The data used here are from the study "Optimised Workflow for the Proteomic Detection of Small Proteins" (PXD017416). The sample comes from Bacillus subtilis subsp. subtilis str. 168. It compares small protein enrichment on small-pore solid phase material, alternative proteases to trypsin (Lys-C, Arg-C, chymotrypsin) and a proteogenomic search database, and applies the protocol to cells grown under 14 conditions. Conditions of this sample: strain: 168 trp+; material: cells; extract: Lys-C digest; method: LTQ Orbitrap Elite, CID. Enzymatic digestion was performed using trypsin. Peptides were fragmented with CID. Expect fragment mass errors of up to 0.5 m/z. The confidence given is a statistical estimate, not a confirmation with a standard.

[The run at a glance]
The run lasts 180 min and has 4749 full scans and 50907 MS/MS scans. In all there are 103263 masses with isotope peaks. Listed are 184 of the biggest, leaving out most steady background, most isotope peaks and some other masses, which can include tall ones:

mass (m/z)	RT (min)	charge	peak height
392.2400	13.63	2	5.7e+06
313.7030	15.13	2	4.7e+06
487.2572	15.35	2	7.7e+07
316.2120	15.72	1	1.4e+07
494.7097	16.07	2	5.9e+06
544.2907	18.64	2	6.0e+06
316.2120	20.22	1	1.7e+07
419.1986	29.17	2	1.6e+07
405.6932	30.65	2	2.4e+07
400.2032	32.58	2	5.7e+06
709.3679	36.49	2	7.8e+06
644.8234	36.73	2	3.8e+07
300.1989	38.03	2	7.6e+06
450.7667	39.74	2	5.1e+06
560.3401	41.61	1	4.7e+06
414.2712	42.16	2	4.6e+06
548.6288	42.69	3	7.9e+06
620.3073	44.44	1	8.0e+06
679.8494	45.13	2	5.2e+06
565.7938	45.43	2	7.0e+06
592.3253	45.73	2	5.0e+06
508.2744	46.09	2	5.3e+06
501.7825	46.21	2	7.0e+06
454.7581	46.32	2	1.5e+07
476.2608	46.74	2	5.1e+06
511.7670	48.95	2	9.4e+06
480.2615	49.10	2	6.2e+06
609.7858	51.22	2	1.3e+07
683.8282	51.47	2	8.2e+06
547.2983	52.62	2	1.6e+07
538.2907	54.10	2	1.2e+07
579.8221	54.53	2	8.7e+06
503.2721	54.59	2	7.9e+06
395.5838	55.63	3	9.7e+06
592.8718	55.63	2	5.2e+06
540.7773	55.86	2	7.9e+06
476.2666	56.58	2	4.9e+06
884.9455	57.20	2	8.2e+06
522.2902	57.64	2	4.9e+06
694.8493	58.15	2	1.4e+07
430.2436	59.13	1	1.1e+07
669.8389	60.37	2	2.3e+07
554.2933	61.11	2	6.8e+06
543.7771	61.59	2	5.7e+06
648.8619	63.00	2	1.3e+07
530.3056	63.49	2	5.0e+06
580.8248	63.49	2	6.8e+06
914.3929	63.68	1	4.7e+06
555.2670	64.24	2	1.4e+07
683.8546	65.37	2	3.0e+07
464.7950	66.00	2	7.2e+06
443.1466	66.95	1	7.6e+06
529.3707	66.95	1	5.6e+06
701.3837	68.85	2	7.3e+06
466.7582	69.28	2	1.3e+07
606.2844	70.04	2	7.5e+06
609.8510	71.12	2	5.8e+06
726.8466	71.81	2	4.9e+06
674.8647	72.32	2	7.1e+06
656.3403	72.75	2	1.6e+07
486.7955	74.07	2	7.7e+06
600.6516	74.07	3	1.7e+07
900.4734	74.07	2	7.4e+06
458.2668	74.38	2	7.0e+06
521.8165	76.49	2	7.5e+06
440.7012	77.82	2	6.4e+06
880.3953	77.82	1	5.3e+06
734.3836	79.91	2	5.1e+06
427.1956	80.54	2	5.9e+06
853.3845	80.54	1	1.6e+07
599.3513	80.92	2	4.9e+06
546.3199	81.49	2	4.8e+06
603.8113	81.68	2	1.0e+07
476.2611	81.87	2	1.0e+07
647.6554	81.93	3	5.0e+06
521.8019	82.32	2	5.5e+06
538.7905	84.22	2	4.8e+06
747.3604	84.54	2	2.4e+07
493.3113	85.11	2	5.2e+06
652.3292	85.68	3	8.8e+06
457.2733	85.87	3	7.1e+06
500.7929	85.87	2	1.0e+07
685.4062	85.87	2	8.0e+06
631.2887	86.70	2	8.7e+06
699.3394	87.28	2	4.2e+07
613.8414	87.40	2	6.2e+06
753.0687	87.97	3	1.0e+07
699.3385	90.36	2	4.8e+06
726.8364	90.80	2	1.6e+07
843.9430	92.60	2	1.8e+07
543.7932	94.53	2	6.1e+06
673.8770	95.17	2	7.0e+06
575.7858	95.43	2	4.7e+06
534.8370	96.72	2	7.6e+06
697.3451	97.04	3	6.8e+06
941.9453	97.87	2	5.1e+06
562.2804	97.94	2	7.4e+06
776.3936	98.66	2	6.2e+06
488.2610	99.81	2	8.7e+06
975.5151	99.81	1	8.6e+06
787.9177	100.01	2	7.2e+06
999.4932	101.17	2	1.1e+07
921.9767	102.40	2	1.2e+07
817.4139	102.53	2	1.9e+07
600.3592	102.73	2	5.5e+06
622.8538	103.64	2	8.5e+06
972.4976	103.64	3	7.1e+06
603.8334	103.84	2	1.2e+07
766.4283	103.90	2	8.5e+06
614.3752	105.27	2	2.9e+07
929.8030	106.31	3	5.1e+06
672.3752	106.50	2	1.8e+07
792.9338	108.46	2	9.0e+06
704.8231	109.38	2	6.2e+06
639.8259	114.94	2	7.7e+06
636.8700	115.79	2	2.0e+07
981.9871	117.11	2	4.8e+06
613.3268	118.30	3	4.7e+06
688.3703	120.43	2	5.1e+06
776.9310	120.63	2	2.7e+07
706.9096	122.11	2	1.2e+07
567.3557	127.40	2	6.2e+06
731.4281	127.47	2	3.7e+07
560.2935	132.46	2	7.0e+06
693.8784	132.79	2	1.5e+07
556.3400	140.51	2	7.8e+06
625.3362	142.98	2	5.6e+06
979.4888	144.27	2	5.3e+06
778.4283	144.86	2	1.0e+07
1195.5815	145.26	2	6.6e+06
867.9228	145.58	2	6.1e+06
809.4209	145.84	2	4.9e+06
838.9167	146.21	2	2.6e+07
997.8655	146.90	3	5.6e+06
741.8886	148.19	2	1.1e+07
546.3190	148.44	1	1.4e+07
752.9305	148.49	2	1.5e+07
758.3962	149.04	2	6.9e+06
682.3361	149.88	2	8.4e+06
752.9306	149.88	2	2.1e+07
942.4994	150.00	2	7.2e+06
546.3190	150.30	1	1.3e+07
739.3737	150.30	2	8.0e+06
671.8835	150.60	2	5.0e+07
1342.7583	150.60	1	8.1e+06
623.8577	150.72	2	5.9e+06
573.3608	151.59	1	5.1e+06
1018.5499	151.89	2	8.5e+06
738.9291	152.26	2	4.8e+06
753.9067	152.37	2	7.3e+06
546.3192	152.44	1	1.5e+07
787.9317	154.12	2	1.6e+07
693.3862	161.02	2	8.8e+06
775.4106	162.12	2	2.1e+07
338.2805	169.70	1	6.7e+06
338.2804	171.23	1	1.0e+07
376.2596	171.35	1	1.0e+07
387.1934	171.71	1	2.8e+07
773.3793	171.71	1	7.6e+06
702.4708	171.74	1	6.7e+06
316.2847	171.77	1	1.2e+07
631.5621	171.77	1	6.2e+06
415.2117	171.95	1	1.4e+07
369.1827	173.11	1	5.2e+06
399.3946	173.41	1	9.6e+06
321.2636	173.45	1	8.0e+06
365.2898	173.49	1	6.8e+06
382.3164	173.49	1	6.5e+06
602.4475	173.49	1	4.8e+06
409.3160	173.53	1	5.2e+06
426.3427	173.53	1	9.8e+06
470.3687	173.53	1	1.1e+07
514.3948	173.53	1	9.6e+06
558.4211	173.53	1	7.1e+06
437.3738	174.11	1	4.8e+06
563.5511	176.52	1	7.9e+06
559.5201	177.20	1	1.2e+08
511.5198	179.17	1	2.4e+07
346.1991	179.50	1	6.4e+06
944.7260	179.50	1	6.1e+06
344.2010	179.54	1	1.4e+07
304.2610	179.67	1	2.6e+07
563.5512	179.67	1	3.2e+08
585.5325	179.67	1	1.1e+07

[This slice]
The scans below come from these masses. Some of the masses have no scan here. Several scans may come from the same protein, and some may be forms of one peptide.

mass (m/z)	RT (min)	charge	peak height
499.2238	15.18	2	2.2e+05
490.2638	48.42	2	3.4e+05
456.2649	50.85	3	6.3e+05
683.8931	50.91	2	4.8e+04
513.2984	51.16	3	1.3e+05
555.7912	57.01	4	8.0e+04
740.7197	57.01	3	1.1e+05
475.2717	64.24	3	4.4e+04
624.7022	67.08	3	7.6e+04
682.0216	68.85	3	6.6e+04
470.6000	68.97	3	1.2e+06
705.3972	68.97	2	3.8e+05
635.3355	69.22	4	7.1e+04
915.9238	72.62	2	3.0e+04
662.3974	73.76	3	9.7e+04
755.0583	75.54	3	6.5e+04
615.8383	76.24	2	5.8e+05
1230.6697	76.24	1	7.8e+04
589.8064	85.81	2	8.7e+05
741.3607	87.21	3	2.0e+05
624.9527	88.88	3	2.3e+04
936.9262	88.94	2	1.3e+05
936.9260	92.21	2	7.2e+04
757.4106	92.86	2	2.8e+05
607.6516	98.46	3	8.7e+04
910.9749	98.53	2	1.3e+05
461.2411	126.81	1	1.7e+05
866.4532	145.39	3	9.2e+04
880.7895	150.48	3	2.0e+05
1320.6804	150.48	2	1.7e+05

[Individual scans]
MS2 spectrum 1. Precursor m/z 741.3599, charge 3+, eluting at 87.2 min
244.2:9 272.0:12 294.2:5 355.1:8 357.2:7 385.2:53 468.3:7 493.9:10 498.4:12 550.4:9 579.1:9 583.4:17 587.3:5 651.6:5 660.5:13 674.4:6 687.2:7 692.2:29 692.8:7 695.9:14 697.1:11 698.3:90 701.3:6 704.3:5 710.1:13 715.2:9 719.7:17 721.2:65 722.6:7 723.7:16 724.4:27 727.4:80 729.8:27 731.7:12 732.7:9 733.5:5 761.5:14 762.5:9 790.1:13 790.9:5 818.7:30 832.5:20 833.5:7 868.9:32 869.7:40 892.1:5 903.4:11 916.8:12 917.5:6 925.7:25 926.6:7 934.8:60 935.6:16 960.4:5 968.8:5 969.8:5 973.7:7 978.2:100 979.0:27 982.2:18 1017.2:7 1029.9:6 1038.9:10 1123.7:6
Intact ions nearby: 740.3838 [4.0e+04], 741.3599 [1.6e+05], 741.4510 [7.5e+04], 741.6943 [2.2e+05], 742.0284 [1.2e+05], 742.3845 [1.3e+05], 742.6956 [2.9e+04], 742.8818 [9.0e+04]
Peptide call: (+43.01)-SHSMTGWRIGYAAGSEDIIK
Estimated probability: 0.85
Also possible: n/a
Protein: Aspartate aminotransferase (aspB, P53001)
Peak assignments: 294.2 = b5²⁺ | 355.1 = b3 | 468.3 = b4-H2O | 493.9 = b8²⁺ | 550.4 = b9²⁺ | 579.1 = b10²⁺ or b16³⁺ | 587.3 = b5 | 660.5 = b11²⁺ | 695.9 = b12²⁺ | 698.3 = y19³⁺ | 704.3 = y6 | 731.7 = b13²⁺ | 761.5 = y7 | 762.5 = y7 13C | 790.1 = y14²⁺ | 818.7 = y15²⁺ | 832.5 = y8 | 833.5 = y8 13C | 868.9 = y16²⁺ | 903.4 = y9 | 925.7 = b17²⁺ or y17-H2O²⁺ | 934.8 = y17²⁺ | 978.2 = y18²⁺ | 982.2 = b18²⁺ | 1038.9 = b19²⁺ | 1123.7 = y11

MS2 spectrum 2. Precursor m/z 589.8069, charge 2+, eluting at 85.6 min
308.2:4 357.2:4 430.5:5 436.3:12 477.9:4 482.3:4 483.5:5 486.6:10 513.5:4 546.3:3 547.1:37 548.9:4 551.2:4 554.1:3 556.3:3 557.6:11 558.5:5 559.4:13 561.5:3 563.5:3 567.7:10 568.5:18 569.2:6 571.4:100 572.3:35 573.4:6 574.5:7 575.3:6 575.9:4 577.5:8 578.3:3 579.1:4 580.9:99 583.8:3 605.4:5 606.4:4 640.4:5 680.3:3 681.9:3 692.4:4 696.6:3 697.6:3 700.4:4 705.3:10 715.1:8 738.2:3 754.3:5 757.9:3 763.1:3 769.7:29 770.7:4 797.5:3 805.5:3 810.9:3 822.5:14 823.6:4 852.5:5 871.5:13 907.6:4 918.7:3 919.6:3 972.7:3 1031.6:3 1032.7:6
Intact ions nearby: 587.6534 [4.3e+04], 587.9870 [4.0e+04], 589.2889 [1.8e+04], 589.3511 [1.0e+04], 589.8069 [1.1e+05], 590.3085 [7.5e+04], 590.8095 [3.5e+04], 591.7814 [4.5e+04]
Peptide call: no confident match

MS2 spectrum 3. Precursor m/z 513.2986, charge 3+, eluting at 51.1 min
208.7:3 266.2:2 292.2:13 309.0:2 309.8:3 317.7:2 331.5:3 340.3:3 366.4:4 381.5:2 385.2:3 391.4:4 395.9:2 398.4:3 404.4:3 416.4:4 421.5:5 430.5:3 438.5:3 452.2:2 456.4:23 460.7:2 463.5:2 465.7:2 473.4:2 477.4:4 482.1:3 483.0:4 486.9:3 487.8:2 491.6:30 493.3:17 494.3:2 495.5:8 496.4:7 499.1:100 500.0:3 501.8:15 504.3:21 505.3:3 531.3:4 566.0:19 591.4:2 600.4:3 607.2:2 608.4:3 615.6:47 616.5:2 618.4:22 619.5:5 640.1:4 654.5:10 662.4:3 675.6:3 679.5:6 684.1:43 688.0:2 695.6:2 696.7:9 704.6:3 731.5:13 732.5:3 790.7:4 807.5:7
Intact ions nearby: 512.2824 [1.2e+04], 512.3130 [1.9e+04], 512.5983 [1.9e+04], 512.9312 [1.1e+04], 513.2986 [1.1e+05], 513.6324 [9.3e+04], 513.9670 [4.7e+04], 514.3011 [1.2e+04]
Peptide call: (+43.01)-KHVSIAQLSDRLK
Estimated probability: 0.80
Also possible: K(+43.01)HVSIAQLSDRLK, probability 0.10
Protein: Aspartate aminotransferase (aspB, P53001)
Peak assignments, assuming the first: 292.2 = b2-NH3 | 340.3 = b6²⁺ | 366.4 = y6²⁺ | 398.4 = y3-H2O | 416.4 = y3 | 456.4 = y12³⁺ | 495.5 = b9-H2O²⁺ | 504.3 = b9²⁺ | 531.3 = y4 | 566.0 = y10²⁺ | 591.4 = b5-NH3 | 600.4 = y5-H2O | 608.4 = b5 | 615.6 = y11²⁺ | 618.4 = y5 | 619.5 = y5 13C | 679.5 = b6 | 684.1 = y12²⁺ | 696.7 = b12²⁺ | 731.5 = y6 | 732.5 = y6 13C | 807.5 = b7

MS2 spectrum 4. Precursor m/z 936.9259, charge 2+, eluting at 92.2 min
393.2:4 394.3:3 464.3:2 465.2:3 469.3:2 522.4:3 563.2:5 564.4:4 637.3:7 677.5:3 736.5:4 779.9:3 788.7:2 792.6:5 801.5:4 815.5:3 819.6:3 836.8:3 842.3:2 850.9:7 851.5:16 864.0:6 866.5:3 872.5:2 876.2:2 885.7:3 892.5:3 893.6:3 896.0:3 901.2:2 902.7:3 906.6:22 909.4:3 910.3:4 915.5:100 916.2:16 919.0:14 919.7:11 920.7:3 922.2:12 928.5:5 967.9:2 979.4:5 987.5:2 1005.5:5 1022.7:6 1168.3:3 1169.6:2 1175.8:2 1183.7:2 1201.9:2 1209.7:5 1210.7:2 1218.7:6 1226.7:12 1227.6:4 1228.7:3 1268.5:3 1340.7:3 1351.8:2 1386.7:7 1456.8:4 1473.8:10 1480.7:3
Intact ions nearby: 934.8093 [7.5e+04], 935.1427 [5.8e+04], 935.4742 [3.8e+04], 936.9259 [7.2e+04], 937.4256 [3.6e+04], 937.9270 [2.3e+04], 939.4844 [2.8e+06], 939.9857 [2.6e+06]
Peptide call: EAAQSC(+57.02)GFK(+43.01)DVDEFVK
Estimated probability: 0.70
Also possible: n/a
Protein: Aspartate aminotransferase (aspB, P53001), if the peptide is right
Peak assignments: 393.2 = y3 | 469.3 = b5-H2O | 522.4 = y4 | 637.3 = y5 | 736.5 = y6 | 851.5 = y7 or b8 | 1169.6 = y9 | 1209.7 = y10-NH3 | 1210.7 = y10-NH3 13C | 1218.7 = b11-H2O | 1226.7 = y10 | 1227.6 = y10 13C | 1351.8 = b12 | 1386.7 = y11 | 1473.8 = y12 | 1480.7 = b13

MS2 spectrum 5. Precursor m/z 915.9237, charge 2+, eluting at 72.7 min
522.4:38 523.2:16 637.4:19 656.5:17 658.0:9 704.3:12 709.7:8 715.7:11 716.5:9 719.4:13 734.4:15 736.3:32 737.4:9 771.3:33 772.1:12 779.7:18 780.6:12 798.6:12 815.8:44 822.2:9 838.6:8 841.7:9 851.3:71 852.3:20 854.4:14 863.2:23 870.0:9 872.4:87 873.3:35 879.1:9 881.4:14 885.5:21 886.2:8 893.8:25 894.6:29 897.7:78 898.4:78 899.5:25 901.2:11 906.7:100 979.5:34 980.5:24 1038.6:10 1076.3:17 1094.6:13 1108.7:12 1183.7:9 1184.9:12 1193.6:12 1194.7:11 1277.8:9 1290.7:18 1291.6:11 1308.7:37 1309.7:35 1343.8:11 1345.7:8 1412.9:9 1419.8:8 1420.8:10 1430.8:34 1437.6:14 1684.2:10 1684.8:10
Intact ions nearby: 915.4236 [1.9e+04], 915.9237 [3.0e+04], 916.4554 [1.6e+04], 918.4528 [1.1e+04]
Peptide call: EAAQSC(+57.02)GFKDVDEFVK via the M+1 peak
Estimated probability: 0.99
Also possible: n/a
Protein: Aspartate aminotransferase (aspB, P53001)
Peak assignments: 522.4 = y4 | 523.2 = y4 13C | 637.4 = y5 | 704.3 = b7 | 719.4 = y6-NH3 or b13²⁺ | 736.3 = y6 | 737.4 = y6 13C | 815.8 = y14²⁺ | 906.7 = precursor-H2O²⁺ | 979.5 = y8 | 980.5 = y8 13C | 1094.6 = b10 | 1183.7 = y10 | 1193.6 = b11 | 1194.7 = b11 13C | 1290.7 = b12-H2O | 1308.7 = b12 | 1309.7 = b12 13C | 1343.8 = y11 | 1430.8 = y12 | 1437.6 = b13

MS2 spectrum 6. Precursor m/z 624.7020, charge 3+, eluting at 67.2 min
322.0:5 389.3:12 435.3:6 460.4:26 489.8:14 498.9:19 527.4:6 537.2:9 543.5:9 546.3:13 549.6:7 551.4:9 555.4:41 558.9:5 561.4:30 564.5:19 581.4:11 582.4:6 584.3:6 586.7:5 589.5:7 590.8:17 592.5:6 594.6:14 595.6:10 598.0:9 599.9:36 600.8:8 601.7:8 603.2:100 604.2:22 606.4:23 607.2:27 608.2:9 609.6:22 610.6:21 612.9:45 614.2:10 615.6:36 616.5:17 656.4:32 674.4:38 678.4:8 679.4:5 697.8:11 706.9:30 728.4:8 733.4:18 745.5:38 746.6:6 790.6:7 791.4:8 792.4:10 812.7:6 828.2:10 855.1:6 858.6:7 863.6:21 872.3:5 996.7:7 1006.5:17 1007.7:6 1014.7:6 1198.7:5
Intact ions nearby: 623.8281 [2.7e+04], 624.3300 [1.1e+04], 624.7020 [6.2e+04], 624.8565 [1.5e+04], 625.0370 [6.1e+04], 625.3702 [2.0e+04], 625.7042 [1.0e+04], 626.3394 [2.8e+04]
Peptide call: RVSALTPSTTLAITAK(+43.01)AK
Estimated probability: 0.90
Also possible: n/a
Protein: Aspartate aminotransferase (aspB, P53001)
Peak assignments: 389.3 = y3 | 460.4 = y4 | 498.9 = b10-H2O²⁺ | 527.4 = b5 | 555.4 = b11-H2O²⁺ | 561.4 = y5 | 564.5 = b11²⁺ | 599.9 = b12²⁺ | 656.4 = b13²⁺ | 674.4 = y6 | 706.9 = b14²⁺ | 728.4 = y7-NH3 | 745.5 = y7 | 746.6 = y7 13C | 812.7 = b8 | 828.2 = b16²⁺ | 863.6 = b17²⁺ | 1014.7 = b10 | 1198.7 = b12

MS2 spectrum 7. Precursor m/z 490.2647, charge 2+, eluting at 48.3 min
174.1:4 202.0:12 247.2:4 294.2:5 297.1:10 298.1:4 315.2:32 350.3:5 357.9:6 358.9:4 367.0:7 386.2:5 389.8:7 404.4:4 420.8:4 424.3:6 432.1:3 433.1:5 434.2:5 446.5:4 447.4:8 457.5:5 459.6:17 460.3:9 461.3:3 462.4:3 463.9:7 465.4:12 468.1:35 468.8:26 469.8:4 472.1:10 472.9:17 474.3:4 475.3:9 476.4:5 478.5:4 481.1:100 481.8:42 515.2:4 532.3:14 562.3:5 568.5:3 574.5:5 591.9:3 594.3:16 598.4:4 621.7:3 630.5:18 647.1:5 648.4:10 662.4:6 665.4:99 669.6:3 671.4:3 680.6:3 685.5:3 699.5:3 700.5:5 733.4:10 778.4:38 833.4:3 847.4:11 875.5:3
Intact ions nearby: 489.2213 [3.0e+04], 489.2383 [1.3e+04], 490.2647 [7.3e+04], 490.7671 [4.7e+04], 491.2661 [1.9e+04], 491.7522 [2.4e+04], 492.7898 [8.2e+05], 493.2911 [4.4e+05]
Peptide call: NSIAEK(+43.01)FK
Estimated probability: 0.90
Also possible: n/a
Protein: Aspartate aminotransferase (aspB, P53001)
Peak assignments: 174.1 = a2 | 202.0 = b2 | 294.2 = y2 | 297.1 = b3-H2O | 315.2 = b3 | 386.2 = b4 | 389.8 = y6²⁺ | 465.4 = y3 | 481.1 = precursor-H2O²⁺ | 515.2 = b5 | 594.3 = y4 | 648.4 = y5-NH3 | 665.4 = y5 | 778.4 = y6 | 833.4 = b7 | 847.4 = y7-H2O

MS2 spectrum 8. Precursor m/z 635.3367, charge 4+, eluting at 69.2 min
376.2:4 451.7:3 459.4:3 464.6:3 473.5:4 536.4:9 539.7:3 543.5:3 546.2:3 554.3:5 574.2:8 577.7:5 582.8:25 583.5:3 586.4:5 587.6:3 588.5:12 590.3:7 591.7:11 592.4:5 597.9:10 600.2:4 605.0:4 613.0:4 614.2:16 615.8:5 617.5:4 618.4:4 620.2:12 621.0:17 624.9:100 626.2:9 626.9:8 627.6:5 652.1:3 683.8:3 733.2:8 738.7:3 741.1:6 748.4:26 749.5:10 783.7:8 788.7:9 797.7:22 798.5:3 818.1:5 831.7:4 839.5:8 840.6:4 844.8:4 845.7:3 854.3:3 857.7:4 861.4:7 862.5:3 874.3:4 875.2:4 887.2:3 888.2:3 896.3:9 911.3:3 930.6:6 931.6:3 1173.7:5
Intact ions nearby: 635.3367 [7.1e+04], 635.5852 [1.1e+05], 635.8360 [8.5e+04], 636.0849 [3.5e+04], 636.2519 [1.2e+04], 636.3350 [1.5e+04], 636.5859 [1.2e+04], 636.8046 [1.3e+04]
Peptide call: (+43.01)-FKRDQNIEYKPSQIIVC(+57.02)TGAK
Estimated probability: 0.65
Also possible: FKRDQNIEYK(+43.01)PSQIIVC(+57.02)TGAK, probability 0.10; FK(+43.01)RDQNIEYKPSQIIVC(+57.02)TGAK, probability 0.10
Protein: Aspartate aminotransferase (aspB, P53001), if the peptide is right
Peak assignments, assuming the first: 376.2 = y4 | 536.4 = y5 | 590.3 = b4 | 597.9 = b14³⁺ | 748.4 = y7 | 749.5 = y7 13C | 797.7 = y14²⁺ | 839.5 = b13²⁺ | 861.4 = y8 | 862.5 = y8 13C | 896.3 = b14²⁺ | 1173.7 = y11

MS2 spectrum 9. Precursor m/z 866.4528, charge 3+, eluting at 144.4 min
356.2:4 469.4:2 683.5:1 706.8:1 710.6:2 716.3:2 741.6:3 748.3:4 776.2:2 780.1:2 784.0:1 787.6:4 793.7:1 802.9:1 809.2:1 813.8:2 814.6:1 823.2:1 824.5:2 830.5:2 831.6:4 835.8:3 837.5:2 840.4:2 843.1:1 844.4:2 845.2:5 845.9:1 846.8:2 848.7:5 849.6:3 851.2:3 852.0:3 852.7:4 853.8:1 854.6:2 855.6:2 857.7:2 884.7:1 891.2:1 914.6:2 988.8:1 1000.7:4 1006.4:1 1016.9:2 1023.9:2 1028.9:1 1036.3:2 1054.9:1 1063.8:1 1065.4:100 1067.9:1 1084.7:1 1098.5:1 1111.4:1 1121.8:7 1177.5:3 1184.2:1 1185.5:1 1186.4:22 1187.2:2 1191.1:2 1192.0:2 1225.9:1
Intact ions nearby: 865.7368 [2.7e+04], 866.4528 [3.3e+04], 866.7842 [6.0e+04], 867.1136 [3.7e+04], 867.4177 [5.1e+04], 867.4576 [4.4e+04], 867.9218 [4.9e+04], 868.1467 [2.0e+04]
Peptide call: LIEIPGFSC(+57.02)VKPEGAFYLFPNAK
Estimated probability: 0.90
Also possible: n/a
Protein: Aspartate aminotransferase (aspB, P53001)
Peak assignments: 356.2 = b3 | 469.4 = b4 | 741.6 = y13²⁺ | 852.7 = y7 | 853.8 = y7 13C | 857.7 = b8 | 914.6 = y16²⁺ | 1065.4 = y19²⁺ | 1121.8 = y20²⁺ | 1186.4 = y21²⁺

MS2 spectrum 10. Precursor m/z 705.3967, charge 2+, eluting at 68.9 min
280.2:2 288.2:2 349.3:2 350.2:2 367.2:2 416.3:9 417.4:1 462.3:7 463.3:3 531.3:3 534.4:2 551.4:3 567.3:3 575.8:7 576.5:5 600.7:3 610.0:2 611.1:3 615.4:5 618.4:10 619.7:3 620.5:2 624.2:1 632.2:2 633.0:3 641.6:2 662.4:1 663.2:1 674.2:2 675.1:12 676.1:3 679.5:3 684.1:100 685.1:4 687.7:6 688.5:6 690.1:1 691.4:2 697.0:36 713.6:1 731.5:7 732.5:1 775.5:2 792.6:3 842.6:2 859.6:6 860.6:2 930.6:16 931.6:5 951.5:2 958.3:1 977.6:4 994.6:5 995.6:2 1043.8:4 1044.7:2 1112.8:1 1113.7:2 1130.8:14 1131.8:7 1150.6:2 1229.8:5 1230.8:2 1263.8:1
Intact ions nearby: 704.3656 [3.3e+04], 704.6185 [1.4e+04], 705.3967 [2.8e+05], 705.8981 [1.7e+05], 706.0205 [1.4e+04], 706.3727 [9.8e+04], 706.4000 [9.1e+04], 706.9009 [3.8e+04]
Peptide call: (+43.01)-HVSIAQLSDRLK
Estimated probability: 0.85
Also possible: n/a
Protein: Aspartate aminotransferase (aspB, P53001)
Peak assignments: 280.2 = b2 | 349.3 = b3-H2O | 367.2 = b3 | 416.3 = y3 | 417.4 = y3 13C | 462.3 = b4-H2O | 531.3 = y4 | 534.4 = b5-NH3 | 551.4 = b5 | 615.4 = y11²⁺ | 618.4 = y5 | 679.5 = b6 | 731.5 = y6 | 732.5 = y6 13C | 775.5 = b7-NH3 | 792.6 = b7 | 842.6 = y7-NH3 | 859.6 = y7 | 860.6 = y7 13C | 930.6 = y8 | 931.6 = y8 13C | 977.6 = b9-NH3 | 994.6 = b9 | 995.6 = b9 13C | 1043.8 = y9 | 1044.7 = y9 13C | 1130.8 = y10 | 1131.8 = y10 13C | 1150.6 = b10 | 1229.8 = y11 | 1230.8 = y11 13C | 1263.8 = b11

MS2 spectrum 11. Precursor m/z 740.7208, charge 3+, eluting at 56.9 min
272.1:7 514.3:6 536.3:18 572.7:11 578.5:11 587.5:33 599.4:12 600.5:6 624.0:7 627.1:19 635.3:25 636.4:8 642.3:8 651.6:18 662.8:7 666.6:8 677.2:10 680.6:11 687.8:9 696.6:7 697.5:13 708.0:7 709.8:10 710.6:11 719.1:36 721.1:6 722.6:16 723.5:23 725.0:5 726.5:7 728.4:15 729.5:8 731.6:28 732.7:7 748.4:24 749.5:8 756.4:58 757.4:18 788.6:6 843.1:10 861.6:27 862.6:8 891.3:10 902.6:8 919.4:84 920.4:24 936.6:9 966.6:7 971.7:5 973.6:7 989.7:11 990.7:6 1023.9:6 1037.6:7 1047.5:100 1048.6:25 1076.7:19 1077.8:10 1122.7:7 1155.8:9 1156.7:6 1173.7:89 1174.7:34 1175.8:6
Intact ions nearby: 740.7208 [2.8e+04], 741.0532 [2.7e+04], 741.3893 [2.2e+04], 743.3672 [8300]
Peptide call: RDQNIEYKPSQIIVC(+57.02)TGAK
Estimated probability: 0.99
Also possible: n/a
Protein: Aspartate aminotransferase (aspB, P53001)
Peak assignments: 272.1 = b2 | 514.3 = b4 | 536.3 = y5 | 572.7 = b9²⁺ | 578.5 = y11-H2O²⁺ | 587.5 = y11²⁺ | 635.3 = y6 | 636.4 = y6 13C | 651.6 = y12²⁺ | 680.6 = b11²⁺ | 748.4 = y7 | 749.5 = y7 13C | 756.4 = b6 | 757.4 = b6 13C | 788.6 = y14-H2O²⁺ | 843.1 = b14²⁺ | 861.6 = y8 | 862.6 = y8 13C | 919.4 = b7 | 920.4 = b7 13C | 973.6 = b16²⁺ | 989.7 = y9 | 990.7 = y9 13C | 1037.6 = b18²⁺ | 1047.5 = b8 | 1048.6 = b8 13C | 1076.7 = y10 | 1077.8 = y10 13C | 1173.7 = y11 | 1174.7 = y11 13C

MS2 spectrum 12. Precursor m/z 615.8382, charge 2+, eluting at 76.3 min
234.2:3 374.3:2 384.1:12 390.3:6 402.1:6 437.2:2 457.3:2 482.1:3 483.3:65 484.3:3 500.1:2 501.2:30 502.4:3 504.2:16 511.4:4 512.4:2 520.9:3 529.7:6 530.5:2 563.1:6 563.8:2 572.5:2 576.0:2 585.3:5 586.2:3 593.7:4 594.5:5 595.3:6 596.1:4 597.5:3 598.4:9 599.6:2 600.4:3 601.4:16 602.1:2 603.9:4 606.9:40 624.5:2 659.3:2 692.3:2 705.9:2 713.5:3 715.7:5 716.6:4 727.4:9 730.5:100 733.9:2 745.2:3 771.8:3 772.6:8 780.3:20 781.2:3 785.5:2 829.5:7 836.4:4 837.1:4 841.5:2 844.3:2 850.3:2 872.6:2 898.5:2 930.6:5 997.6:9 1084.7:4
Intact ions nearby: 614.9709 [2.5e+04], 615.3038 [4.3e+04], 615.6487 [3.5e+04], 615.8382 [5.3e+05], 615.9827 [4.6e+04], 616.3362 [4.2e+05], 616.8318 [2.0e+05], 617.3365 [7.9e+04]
Peptide call: (+43.01)-EQTVIINGVSK
Estimated probability: 0.90
Also possible: n/a
Protein: Aspartate aminotransferase (aspB, P53001)
Peak assignments: 234.2 = y2 | 384.1 = b3-H2O | 390.3 = y4 | 402.1 = b3 | 483.3 = b4-H2O | 501.2 = b4 | 502.4 = b4 13C | 504.2 = y5 | 600.4 = y6-NH3 | 606.9 = precursor-H2O²⁺ | 713.5 = y7-NH3 | 727.4 = b6 | 730.5 = y7 | 829.5 = y8 | 841.5 = b7 | 898.5 = b8 | 930.6 = y9 | 997.6 = b9 | 1084.7 = b10

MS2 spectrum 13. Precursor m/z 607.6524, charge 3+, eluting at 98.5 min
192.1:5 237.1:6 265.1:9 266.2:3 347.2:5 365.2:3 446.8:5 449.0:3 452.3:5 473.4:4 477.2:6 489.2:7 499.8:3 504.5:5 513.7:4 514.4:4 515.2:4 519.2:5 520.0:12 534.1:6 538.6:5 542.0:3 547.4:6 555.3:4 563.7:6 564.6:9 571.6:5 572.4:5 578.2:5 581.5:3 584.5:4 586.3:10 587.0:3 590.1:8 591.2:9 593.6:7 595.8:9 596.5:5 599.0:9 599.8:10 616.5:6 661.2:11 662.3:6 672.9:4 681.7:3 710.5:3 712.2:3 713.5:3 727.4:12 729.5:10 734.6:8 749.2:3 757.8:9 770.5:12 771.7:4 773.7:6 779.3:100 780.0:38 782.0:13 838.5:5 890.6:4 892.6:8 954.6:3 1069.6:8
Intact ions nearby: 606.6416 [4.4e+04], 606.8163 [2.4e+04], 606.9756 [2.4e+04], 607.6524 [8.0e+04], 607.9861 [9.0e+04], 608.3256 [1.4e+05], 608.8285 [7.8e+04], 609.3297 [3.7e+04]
Peptide call: YTPSGGLAELK(+43.01)NSIAEK
Estimated probability: 0.75
Also possible: n/a
Protein: Aspartate aminotransferase (aspB, P53001), if the peptide is right
Peak assignments: 237.1 = a2 | 265.1 = b2 | 347.2 = y3 | 449.0 = b4 | 473.4 = y8²⁺ | 520.0 = y15³⁺ | 564.6 = y10-H2O²⁺ or y10-NH3²⁺ | 661.2 = y6 | 779.3 = y15²⁺

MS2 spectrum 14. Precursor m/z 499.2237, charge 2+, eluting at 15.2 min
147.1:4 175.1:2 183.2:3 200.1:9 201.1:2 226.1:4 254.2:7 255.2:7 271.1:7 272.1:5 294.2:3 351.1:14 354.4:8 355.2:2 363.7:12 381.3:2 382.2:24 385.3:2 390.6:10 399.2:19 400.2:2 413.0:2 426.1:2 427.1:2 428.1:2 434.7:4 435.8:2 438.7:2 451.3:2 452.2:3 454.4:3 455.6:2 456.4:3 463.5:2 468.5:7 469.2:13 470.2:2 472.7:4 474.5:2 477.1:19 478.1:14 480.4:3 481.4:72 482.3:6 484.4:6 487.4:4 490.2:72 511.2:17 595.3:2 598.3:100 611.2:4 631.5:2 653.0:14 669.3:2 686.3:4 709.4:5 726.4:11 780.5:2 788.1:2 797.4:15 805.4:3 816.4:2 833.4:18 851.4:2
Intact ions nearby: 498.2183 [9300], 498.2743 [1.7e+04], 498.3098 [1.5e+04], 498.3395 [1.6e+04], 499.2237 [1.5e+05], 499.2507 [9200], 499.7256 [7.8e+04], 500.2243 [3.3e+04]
Peptide call: EAAQSC(+57.02)GFK
Estimated probability: 0.99
Also possible: n/a
Protein: Aspartate aminotransferase (aspB, P53001)
Peak assignments: 147.1 = y1 | 183.2 = b2-H2O | 254.2 = b3-H2O | 272.1 = b3 | 294.2 = y2 | 351.1 = y3 | 363.7 = y6²⁺ | 382.2 = b4-H2O | 399.2 = y7²⁺ | 400.2 = b4 | 434.7 = y8²⁺ | 469.2 = b5-H2O | 487.4 = b5 | 490.2 = precursor-H2O²⁺ | 511.2 = y4 | 598.3 = y5 | 686.3 = b7-H2O | 726.4 = y6 | 797.4 = y7 | 833.4 = b8-H2O

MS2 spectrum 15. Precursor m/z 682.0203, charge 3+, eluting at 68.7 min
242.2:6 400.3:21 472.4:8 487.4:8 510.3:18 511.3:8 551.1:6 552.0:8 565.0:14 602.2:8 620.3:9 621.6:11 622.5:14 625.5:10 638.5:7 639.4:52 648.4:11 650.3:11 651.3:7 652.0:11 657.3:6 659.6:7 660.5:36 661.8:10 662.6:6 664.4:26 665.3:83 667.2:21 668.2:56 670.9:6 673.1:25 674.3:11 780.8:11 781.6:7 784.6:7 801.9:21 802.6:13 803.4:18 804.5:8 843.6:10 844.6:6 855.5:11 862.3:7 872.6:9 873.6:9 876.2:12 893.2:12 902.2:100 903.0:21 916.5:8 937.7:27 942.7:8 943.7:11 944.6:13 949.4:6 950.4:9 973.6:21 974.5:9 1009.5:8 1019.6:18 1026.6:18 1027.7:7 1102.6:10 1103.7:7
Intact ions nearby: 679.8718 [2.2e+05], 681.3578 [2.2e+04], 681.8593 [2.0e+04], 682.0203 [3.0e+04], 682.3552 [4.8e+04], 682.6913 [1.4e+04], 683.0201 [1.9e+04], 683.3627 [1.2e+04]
Peptide call: (+57.02)-LAGGKPVYVEGLEENHFK
Estimated probability: 0.80
Also possible: n/a
Protein: Aspartate aminotransferase (aspB, P53001), if the peptide is right
Peak assignments: 242.2 = b2 | 487.4 = y8²⁺ | 552.0 = y9²⁺ | 565.0 = b11²⁺ | 621.6 = b12²⁺ | 625.5 = y17³⁺ | 657.3 = y5-NH3 | 780.8 = y13²⁺ | 803.4 = y6 | 804.5 = y6 13C | 843.6 = b8 | 844.6 = b8 13C | 873.6 = y15²⁺ | 876.2 = b16²⁺ | 902.2 = y16²⁺ | 916.5 = y7 | 937.7 = y17²⁺ | 942.7 = b9 | 949.4 = b17²⁺ | 973.6 = y8 | 974.5 = y8 13C | 1102.6 = y9 | 1103.7 = y9 13C

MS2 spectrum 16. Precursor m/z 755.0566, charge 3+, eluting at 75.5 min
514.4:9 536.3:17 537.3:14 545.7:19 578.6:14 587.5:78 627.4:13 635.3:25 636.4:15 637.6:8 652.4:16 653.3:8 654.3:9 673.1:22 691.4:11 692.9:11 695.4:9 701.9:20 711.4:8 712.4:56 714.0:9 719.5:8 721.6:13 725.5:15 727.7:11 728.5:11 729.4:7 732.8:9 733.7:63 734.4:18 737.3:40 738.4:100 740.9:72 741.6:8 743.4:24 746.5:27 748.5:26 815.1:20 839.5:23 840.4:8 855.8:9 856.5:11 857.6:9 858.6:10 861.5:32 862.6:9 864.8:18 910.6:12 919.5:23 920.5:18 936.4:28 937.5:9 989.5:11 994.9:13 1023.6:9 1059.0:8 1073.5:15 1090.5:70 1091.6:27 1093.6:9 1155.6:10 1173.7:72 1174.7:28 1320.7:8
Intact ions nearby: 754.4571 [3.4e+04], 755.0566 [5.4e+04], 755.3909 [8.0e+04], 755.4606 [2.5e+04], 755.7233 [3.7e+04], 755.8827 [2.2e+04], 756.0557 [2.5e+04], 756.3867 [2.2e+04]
Relative to scan 11, the neutral mass is about 43.01 Da heavier. Recurring here: scan 11's b7, y5, y6, y7, y8, y9, y11 and y11²⁺. Moved by the same mass, divided by the ion's charge: that scan's b8 to 1090.5, b11²⁺ to 701.9, b14²⁺ to 864.8, b16²⁺ to 994.9, b18²⁺ to 1059.0.
Peptide call: RDQNIEYK(+43.01)PSQIIVC(+57.02)TGAK
Estimated probability: 0.75
Also possible: (+43.01)-RDQNIEYKPSQIIVC(+57.02)TGAK, probability 0.15
Protein: Aspartate aminotransferase (aspB, P53001)
Peak assignments, assuming the first: 514.4 = b4 | 536.3 = y5 | 587.5 = y11²⁺ | 627.4 = b5 | 635.3 = y6 | 673.1 = y12²⁺ | 692.9 = b11-H2O²⁺ | 701.9 = b11²⁺ | 738.4 = b6-H2O | 748.5 = y7 | 815.1 = b13²⁺ | 861.5 = y8 | 862.6 = y8 13C | 864.8 = b14²⁺ | 919.5 = b7 | 989.5 = y9 | 994.9 = b16²⁺ | 1023.6 = b17²⁺ | 1059.0 = b18²⁺ | 1073.5 = b8-NH3 | 1090.5 = b8 | 1091.6 = b8 13C | 1173.7 = y11 | 1174.7 = y11 13C

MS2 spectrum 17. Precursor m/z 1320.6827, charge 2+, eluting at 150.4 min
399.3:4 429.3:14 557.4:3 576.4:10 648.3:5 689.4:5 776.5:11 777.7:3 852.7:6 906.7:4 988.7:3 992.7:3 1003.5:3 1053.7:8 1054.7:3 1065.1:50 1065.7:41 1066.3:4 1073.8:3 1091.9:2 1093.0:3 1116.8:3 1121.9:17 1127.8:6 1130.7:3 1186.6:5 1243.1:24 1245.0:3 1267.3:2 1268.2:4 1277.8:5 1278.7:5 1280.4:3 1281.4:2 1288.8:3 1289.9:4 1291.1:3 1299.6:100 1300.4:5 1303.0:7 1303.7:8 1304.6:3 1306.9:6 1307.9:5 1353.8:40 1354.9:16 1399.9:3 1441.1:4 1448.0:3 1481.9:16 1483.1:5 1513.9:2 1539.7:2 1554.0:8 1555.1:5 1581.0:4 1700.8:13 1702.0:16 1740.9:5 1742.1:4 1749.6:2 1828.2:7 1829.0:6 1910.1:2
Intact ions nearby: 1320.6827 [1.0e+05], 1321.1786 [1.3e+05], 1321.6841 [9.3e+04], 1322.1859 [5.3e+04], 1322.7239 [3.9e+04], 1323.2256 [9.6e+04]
Relative to scan 9, this peptide measures about 43.01 Da heavier. Shared peaks include scan 9's y7, y19²⁺ and y20²⁺. Shifted by that mass: that scan's b3 to 399.3.
Peptide call: (+43.01)-LIEIPGFSC(+57.02)VKPEGAFYLFPNAK
Estimated probability: 0.85
Also possible: n/a
Protein: Aspartate aminotransferase (aspB, P53001)
Peak assignments: 399.3 = b3 | 429.3 = y4 | 576.4 = y5 | 689.4 = y6 | 852.7 = y7 | 1053.7 = y9-NH3 | 1054.7 = y9-NH3 13C | 1065.1 = y19²⁺ | 1121.9 = y20²⁺ | 1127.8 = y10 | 1243.1 = y22²⁺ | 1353.8 = y12 | 1354.9 = y12 13C | 1481.9 = y13 | 1483.1 = y13 13C | 1513.9 = b13 | 1554.0 = b14-NH3 | 1555.1 = b14-NH3 13C | 1581.0 = y14 | 1740.9 = y15 | 1742.1 = y15 13C | 1828.2 = y16 | 1829.0 = y16 13C

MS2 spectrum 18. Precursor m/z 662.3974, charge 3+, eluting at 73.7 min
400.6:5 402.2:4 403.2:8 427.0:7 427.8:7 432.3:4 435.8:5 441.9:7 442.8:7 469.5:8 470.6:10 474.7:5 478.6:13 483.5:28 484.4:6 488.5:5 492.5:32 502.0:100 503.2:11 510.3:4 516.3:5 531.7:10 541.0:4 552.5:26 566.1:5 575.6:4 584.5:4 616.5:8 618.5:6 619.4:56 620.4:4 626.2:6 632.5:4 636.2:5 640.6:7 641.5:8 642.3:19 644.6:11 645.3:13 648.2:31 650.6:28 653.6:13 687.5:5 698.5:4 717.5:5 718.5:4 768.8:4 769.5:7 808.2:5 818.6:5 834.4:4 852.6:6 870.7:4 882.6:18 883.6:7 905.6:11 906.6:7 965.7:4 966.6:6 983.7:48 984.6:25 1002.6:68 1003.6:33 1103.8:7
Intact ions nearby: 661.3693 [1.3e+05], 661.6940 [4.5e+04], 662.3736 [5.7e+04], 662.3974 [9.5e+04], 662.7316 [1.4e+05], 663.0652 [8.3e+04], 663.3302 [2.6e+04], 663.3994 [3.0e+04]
Peptide call: LAK(+43.01)RVSALTPSTTLAITAK
Estimated probability: 0.45
Also possible: (+43.01)-LAKRVSALTPSTTLAITAK, probability 0.40
Protein: Aspartate aminotransferase (aspB, P53001)
Peak assignments, assuming the first: 432.3 = y4 | 483.5 = b9-H2O²⁺ | 492.5 = b9²⁺ | 502.0 = y10²⁺ | 541.0 = b10²⁺ | 552.5 = y11²⁺ | 616.5 = y6 | 644.6 = y13²⁺ | 698.5 = b6 | 717.5 = y7 | 769.5 = b7 | 818.6 = y8 | 882.6 = b8 | 883.6 = b8 13C | 905.6 = y9 | 906.6 = y9 13C | 965.7 = b9-H2O | 983.7 = b9 | 984.6 = b9 13C | 1002.6 = y10 | 1003.6 = y10 13C | 1103.8 = y11

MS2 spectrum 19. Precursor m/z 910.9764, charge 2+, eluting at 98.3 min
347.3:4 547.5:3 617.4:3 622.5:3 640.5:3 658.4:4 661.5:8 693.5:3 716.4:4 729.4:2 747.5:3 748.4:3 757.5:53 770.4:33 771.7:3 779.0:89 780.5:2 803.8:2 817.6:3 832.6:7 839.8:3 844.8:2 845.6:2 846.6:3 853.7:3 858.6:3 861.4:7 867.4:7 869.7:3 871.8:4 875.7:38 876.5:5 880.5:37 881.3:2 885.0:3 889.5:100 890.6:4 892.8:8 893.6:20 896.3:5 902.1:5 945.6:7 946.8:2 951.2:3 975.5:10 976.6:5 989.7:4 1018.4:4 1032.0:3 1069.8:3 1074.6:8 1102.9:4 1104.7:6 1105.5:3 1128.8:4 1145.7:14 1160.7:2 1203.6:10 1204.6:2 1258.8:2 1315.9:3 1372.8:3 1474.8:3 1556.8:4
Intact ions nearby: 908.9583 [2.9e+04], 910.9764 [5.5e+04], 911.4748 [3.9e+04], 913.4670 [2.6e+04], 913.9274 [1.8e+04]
Peptide call: YTPSGGLAELK(+43.01)NSIAEK
Estimated probability: 0.90
Also possible: n/a
Protein: Aspartate aminotransferase (aspB, P53001)
Peak assignments: 347.3 = y3 | 547.5 = y5 | 658.4 = b7-H2O | 661.5 = y6 | 729.4 = b8-H2O | 747.5 = b8 | 779.0 = y15²⁺ | 832.6 = y7 | 858.6 = b9-H2O | 876.5 = b9 | 902.1 = precursor-H2O²⁺ | 945.6 = y8 | 989.7 = b10 | 1074.6 = y9 | 1145.7 = y10 | 1160.7 = b11 | 1258.8 = y11 | 1315.9 = y12 | 1372.8 = y13 | 1474.8 = b14

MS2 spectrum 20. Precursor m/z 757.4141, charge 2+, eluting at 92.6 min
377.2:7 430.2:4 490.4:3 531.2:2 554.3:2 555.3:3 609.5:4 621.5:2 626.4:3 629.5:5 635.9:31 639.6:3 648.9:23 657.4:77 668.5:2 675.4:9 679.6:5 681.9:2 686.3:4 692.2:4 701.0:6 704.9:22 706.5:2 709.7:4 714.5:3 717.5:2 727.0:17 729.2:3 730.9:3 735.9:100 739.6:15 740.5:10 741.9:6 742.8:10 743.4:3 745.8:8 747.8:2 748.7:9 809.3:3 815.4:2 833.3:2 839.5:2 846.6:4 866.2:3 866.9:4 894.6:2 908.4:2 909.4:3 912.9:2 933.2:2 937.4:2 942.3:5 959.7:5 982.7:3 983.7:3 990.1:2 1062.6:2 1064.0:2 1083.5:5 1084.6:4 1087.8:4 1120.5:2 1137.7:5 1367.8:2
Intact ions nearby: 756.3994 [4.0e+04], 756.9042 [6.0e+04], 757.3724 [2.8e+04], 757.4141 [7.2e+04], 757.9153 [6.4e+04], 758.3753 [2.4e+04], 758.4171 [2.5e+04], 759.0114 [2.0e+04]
Peptide call: ISPEQLK(+43.01)NAITEK
Estimated probability: 0.90
Also possible: n/a
Protein: Aspartate aminotransferase (aspB, P53001)
Peak assignments: 377.2 = y3 | 490.4 = y4 | 555.3 = b5 | 657.4 = y11²⁺ | 668.5 = b6 | 675.4 = y6 | 701.0 = y12²⁺ | 748.7 = precursor-H2O²⁺ | 839.5 = b7 | 846.6 = y7 | 959.7 = y8 | 1087.8 = y9 | 1137.7 = b10 | 1367.8 = b12

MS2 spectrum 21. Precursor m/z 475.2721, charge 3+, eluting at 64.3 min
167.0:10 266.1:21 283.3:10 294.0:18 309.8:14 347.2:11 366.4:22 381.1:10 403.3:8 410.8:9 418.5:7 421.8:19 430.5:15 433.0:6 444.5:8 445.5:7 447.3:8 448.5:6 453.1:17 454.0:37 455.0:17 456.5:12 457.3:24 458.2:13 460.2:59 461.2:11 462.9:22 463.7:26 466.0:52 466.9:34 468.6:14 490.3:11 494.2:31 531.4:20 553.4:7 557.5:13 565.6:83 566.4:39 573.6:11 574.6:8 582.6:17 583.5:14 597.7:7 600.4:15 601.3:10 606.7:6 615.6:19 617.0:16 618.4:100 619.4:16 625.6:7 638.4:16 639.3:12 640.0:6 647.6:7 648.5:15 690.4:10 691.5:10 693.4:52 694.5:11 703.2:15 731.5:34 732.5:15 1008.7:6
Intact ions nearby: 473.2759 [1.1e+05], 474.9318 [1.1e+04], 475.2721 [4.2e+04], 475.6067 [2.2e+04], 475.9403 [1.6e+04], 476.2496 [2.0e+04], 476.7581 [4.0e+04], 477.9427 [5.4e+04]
Relative to scan 10, this peptide measures about 14.02 Da heavier. Recurring here: that scan's y4, y5, y6 and y11²⁺. Shifted by that mass: that scan's b3 to 381.1, b6 to 693.4, b9 to 1008.7.
Peptide call: (+57.02)-HVSIAQLSDRLK
Estimated probability: 0.80
Also possible: H(+57.02)VSIAQLSDRLK, probability 0.10
Protein: Aspartate aminotransferase (aspB, P53001)
Peak assignments, assuming the first: 167.0 = a1 | 266.1 = a2 or y4²⁺ | 283.3 = b5²⁺ | 309.8 = y5²⁺ | 347.2 = b6²⁺ | 366.4 = y6²⁺ | 381.1 = b3 | 430.5 = y7²⁺ | 447.3 = b8²⁺ | 466.0 = y8²⁺ | 494.2 = b4 | 531.4 = y4 | 565.6 = y10²⁺ | 600.4 = y5-H2O | 615.6 = y11²⁺ | 618.4 = y5 | 619.4 = y5 13C | 693.4 = b6 | 694.5 = b6 13C | 731.5 = y6 | 732.5 = y6 13C | 1008.7 = b9

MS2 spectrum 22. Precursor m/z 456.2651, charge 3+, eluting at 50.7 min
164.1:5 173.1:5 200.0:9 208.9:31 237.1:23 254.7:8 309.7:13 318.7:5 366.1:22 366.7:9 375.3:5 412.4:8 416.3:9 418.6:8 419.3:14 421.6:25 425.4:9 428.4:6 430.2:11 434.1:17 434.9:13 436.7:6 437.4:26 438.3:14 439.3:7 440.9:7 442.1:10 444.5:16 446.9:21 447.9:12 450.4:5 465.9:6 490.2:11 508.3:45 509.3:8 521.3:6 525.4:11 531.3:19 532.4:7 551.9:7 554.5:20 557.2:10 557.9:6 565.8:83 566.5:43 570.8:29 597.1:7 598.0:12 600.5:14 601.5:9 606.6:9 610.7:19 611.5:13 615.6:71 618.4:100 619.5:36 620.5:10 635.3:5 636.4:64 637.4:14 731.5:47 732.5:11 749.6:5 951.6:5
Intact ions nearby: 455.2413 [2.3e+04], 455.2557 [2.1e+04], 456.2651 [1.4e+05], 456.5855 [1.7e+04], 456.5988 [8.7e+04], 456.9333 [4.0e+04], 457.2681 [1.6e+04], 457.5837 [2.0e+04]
Against scan 10, the neutral mass is about 43.01 Da lighter. Recurring here: that scan's y3, y4, y5, y6 and y11²⁺. Shifted by that mass: that scan's b2 to 237.1, b5 to 508.3, b6 to 636.4, b7 to 749.6, b9 to 951.6.
Peptide call: HVSIAQLSDRLK
Estimated probability: 0.99
Also possible: n/a
Protein: Aspartate aminotransferase (aspB, P53001)
Peak assignments: 208.9 = y3²⁺ | 237.1 = b2 | 254.7 = b5²⁺ | 309.7 = y5²⁺ or b6-H2O²⁺ | 318.7 = b6²⁺ | 366.1 = y6²⁺ or b7-H2O²⁺ | 375.3 = b7²⁺ | 416.3 = y3 | 418.6 = b8²⁺ | 430.2 = y7²⁺ | 437.4 = b4 | 450.4 = precursor-H2O³⁺ | 465.9 = y8²⁺ | 508.3 = b5 | 509.3 = b5 13C | 531.3 = y4 | 532.4 = y4 13C | 554.5 = b10²⁺ | 565.8 = y10²⁺ | 606.6 = y11-H2O²⁺ | 610.7 = b11²⁺ | 615.6 = y11²⁺ | 618.4 = y5 | 619.5 = y5 13C | 636.4 = b6 | 637.4 = b6 13C | 731.5 = y6 | 732.5 = y6 13C | 749.6 = b7 | 951.6 = b9

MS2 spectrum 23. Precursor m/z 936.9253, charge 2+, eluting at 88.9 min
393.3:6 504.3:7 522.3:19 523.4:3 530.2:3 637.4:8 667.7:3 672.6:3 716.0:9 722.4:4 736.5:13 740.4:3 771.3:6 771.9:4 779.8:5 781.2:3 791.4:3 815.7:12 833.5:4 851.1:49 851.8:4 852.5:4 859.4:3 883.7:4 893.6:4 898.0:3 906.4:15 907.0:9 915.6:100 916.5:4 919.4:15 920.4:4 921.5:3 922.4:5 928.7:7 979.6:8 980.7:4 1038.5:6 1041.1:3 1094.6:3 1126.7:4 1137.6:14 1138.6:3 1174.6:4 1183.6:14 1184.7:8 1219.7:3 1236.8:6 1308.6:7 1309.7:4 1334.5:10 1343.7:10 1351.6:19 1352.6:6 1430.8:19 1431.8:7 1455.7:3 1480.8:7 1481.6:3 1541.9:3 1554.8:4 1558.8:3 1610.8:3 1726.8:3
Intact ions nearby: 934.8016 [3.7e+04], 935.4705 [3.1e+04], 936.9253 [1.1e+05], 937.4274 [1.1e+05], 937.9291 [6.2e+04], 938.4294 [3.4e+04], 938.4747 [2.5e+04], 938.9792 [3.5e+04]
Peptide call: (+43.01)-EAAQSC(+57.02)GFKDVDEFVK
Estimated probability: 0.85
Also possible: n/a
Protein: Aspartate aminotransferase (aspB, P53001)
Peak assignments: 393.3 = y3 | 504.3 = y4-H2O | 522.3 = y4 | 523.4 = y4 13C | 530.2 = b5 | 637.4 = y5 | 716.0 = y12²⁺ | 736.5 = y6 | 815.7 = y14²⁺ | 833.5 = y7-H2O | 851.1 = y15²⁺ | 979.6 = y8 | 980.7 = y8 13C | 1126.7 = y9 | 1137.6 = b10 | 1138.6 = b10 13C | 1183.6 = y10 | 1184.7 = y10 13C | 1219.7 = b11-NH3 | 1334.5 = b12-NH3 | 1343.7 = y11 | 1351.6 = b12 | 1352.6 = b12 13C | 1430.8 = y12 | 1431.8 = y12 13C | 1480.8 = b13 | 1481.6 = b13 13C | 1558.8 = y13 | 1610.8 = b14-NH3 | 1726.8 = b15

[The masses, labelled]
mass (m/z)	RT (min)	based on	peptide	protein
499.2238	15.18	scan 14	EAAQSC(+57.02)GFK	aspB
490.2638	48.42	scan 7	NSIAEK(+43.01)FK	aspB
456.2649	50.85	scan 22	HVSIAQLSDRLK	aspB
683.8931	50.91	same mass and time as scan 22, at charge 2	HVSIAQLSDRLK	aspB
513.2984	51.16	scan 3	(+43.01)-KHVSIAQLSDRLK (site uncertain)	aspB
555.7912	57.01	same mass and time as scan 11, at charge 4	RDQNIEYKPSQIIVC(+57.02)TGAK	aspB
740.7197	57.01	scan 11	RDQNIEYKPSQIIVC(+57.02)TGAK	aspB
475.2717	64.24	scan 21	(+57.02)-HVSIAQLSDRLK (site uncertain)	aspB
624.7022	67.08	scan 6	RVSALTPSTTLAITAK(+43.01)AK	aspB
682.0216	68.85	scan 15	(+57.02)-LAGGKPVYVEGLEENHFK (uncertain)	aspB, if the peptide is right
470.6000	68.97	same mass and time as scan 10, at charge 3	(+43.01)-HVSIAQLSDRLK	aspB
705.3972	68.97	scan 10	(+43.01)-HVSIAQLSDRLK	aspB
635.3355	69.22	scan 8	(+43.01)-FKRDQNIEYKPSQIIVC(+57.02)TGAK (uncertain)	aspB, if the peptide is right
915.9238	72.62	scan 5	EAAQSC(+57.02)GFKDVDEFVK via the M+1 peak	aspB
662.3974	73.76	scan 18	LAK(+43.01)RVSALTPSTTLAITAK (site uncertain)	aspB
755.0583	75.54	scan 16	RDQNIEYK(+43.01)PSQIIVC(+57.02)TGAK (site uncertain)	aspB
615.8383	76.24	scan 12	(+43.01)-EQTVIINGVSK	aspB
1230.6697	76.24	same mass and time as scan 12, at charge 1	(+43.01)-EQTVIINGVSK	aspB
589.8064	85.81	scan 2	unlabelled	-
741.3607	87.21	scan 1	(+43.01)-SHSMTGWRIGYAAGSEDIIK	aspB
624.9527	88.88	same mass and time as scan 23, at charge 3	(+43.01)-EAAQSC(+57.02)GFKDVDEFVK	aspB
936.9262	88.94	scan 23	(+43.01)-EAAQSC(+57.02)GFKDVDEFVK	aspB
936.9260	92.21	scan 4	EAAQSC(+57.02)GFK(+43.01)DVDEFVK (uncertain)	aspB, if the peptide is right
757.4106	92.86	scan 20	ISPEQLK(+43.01)NAITEK	aspB
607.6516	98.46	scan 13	YTPSGGLAELK(+43.01)NSIAEK (uncertain)	aspB, if the peptide is right
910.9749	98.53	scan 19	YTPSGGLAELK(+43.01)NSIAEK	aspB
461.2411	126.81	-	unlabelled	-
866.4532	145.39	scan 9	LIEIPGFSC(+57.02)VKPEGAFYLFPNAK	aspB
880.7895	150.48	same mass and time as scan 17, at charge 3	(+43.01)-LIEIPGFSC(+57.02)VKPEGAFYLFPNAK	aspB
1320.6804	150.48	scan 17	(+43.01)-LIEIPGFSC(+57.02)VKPEGAFYLFPNAK	aspB

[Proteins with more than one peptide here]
- Scans 1, 3, 5, 6, 7, 9, 10, 11, 12, 14, 16, 17, 18, 19, 20, 21, 22 and 23: 13 peptides of Aspartate aminotransferase (aspB, P53001). These scans cover residues 3-23, 63-100, 151-163, 214-257 and 307-345 of its 393 residues. Scans 4, 8, 13 and 15 may belong here too.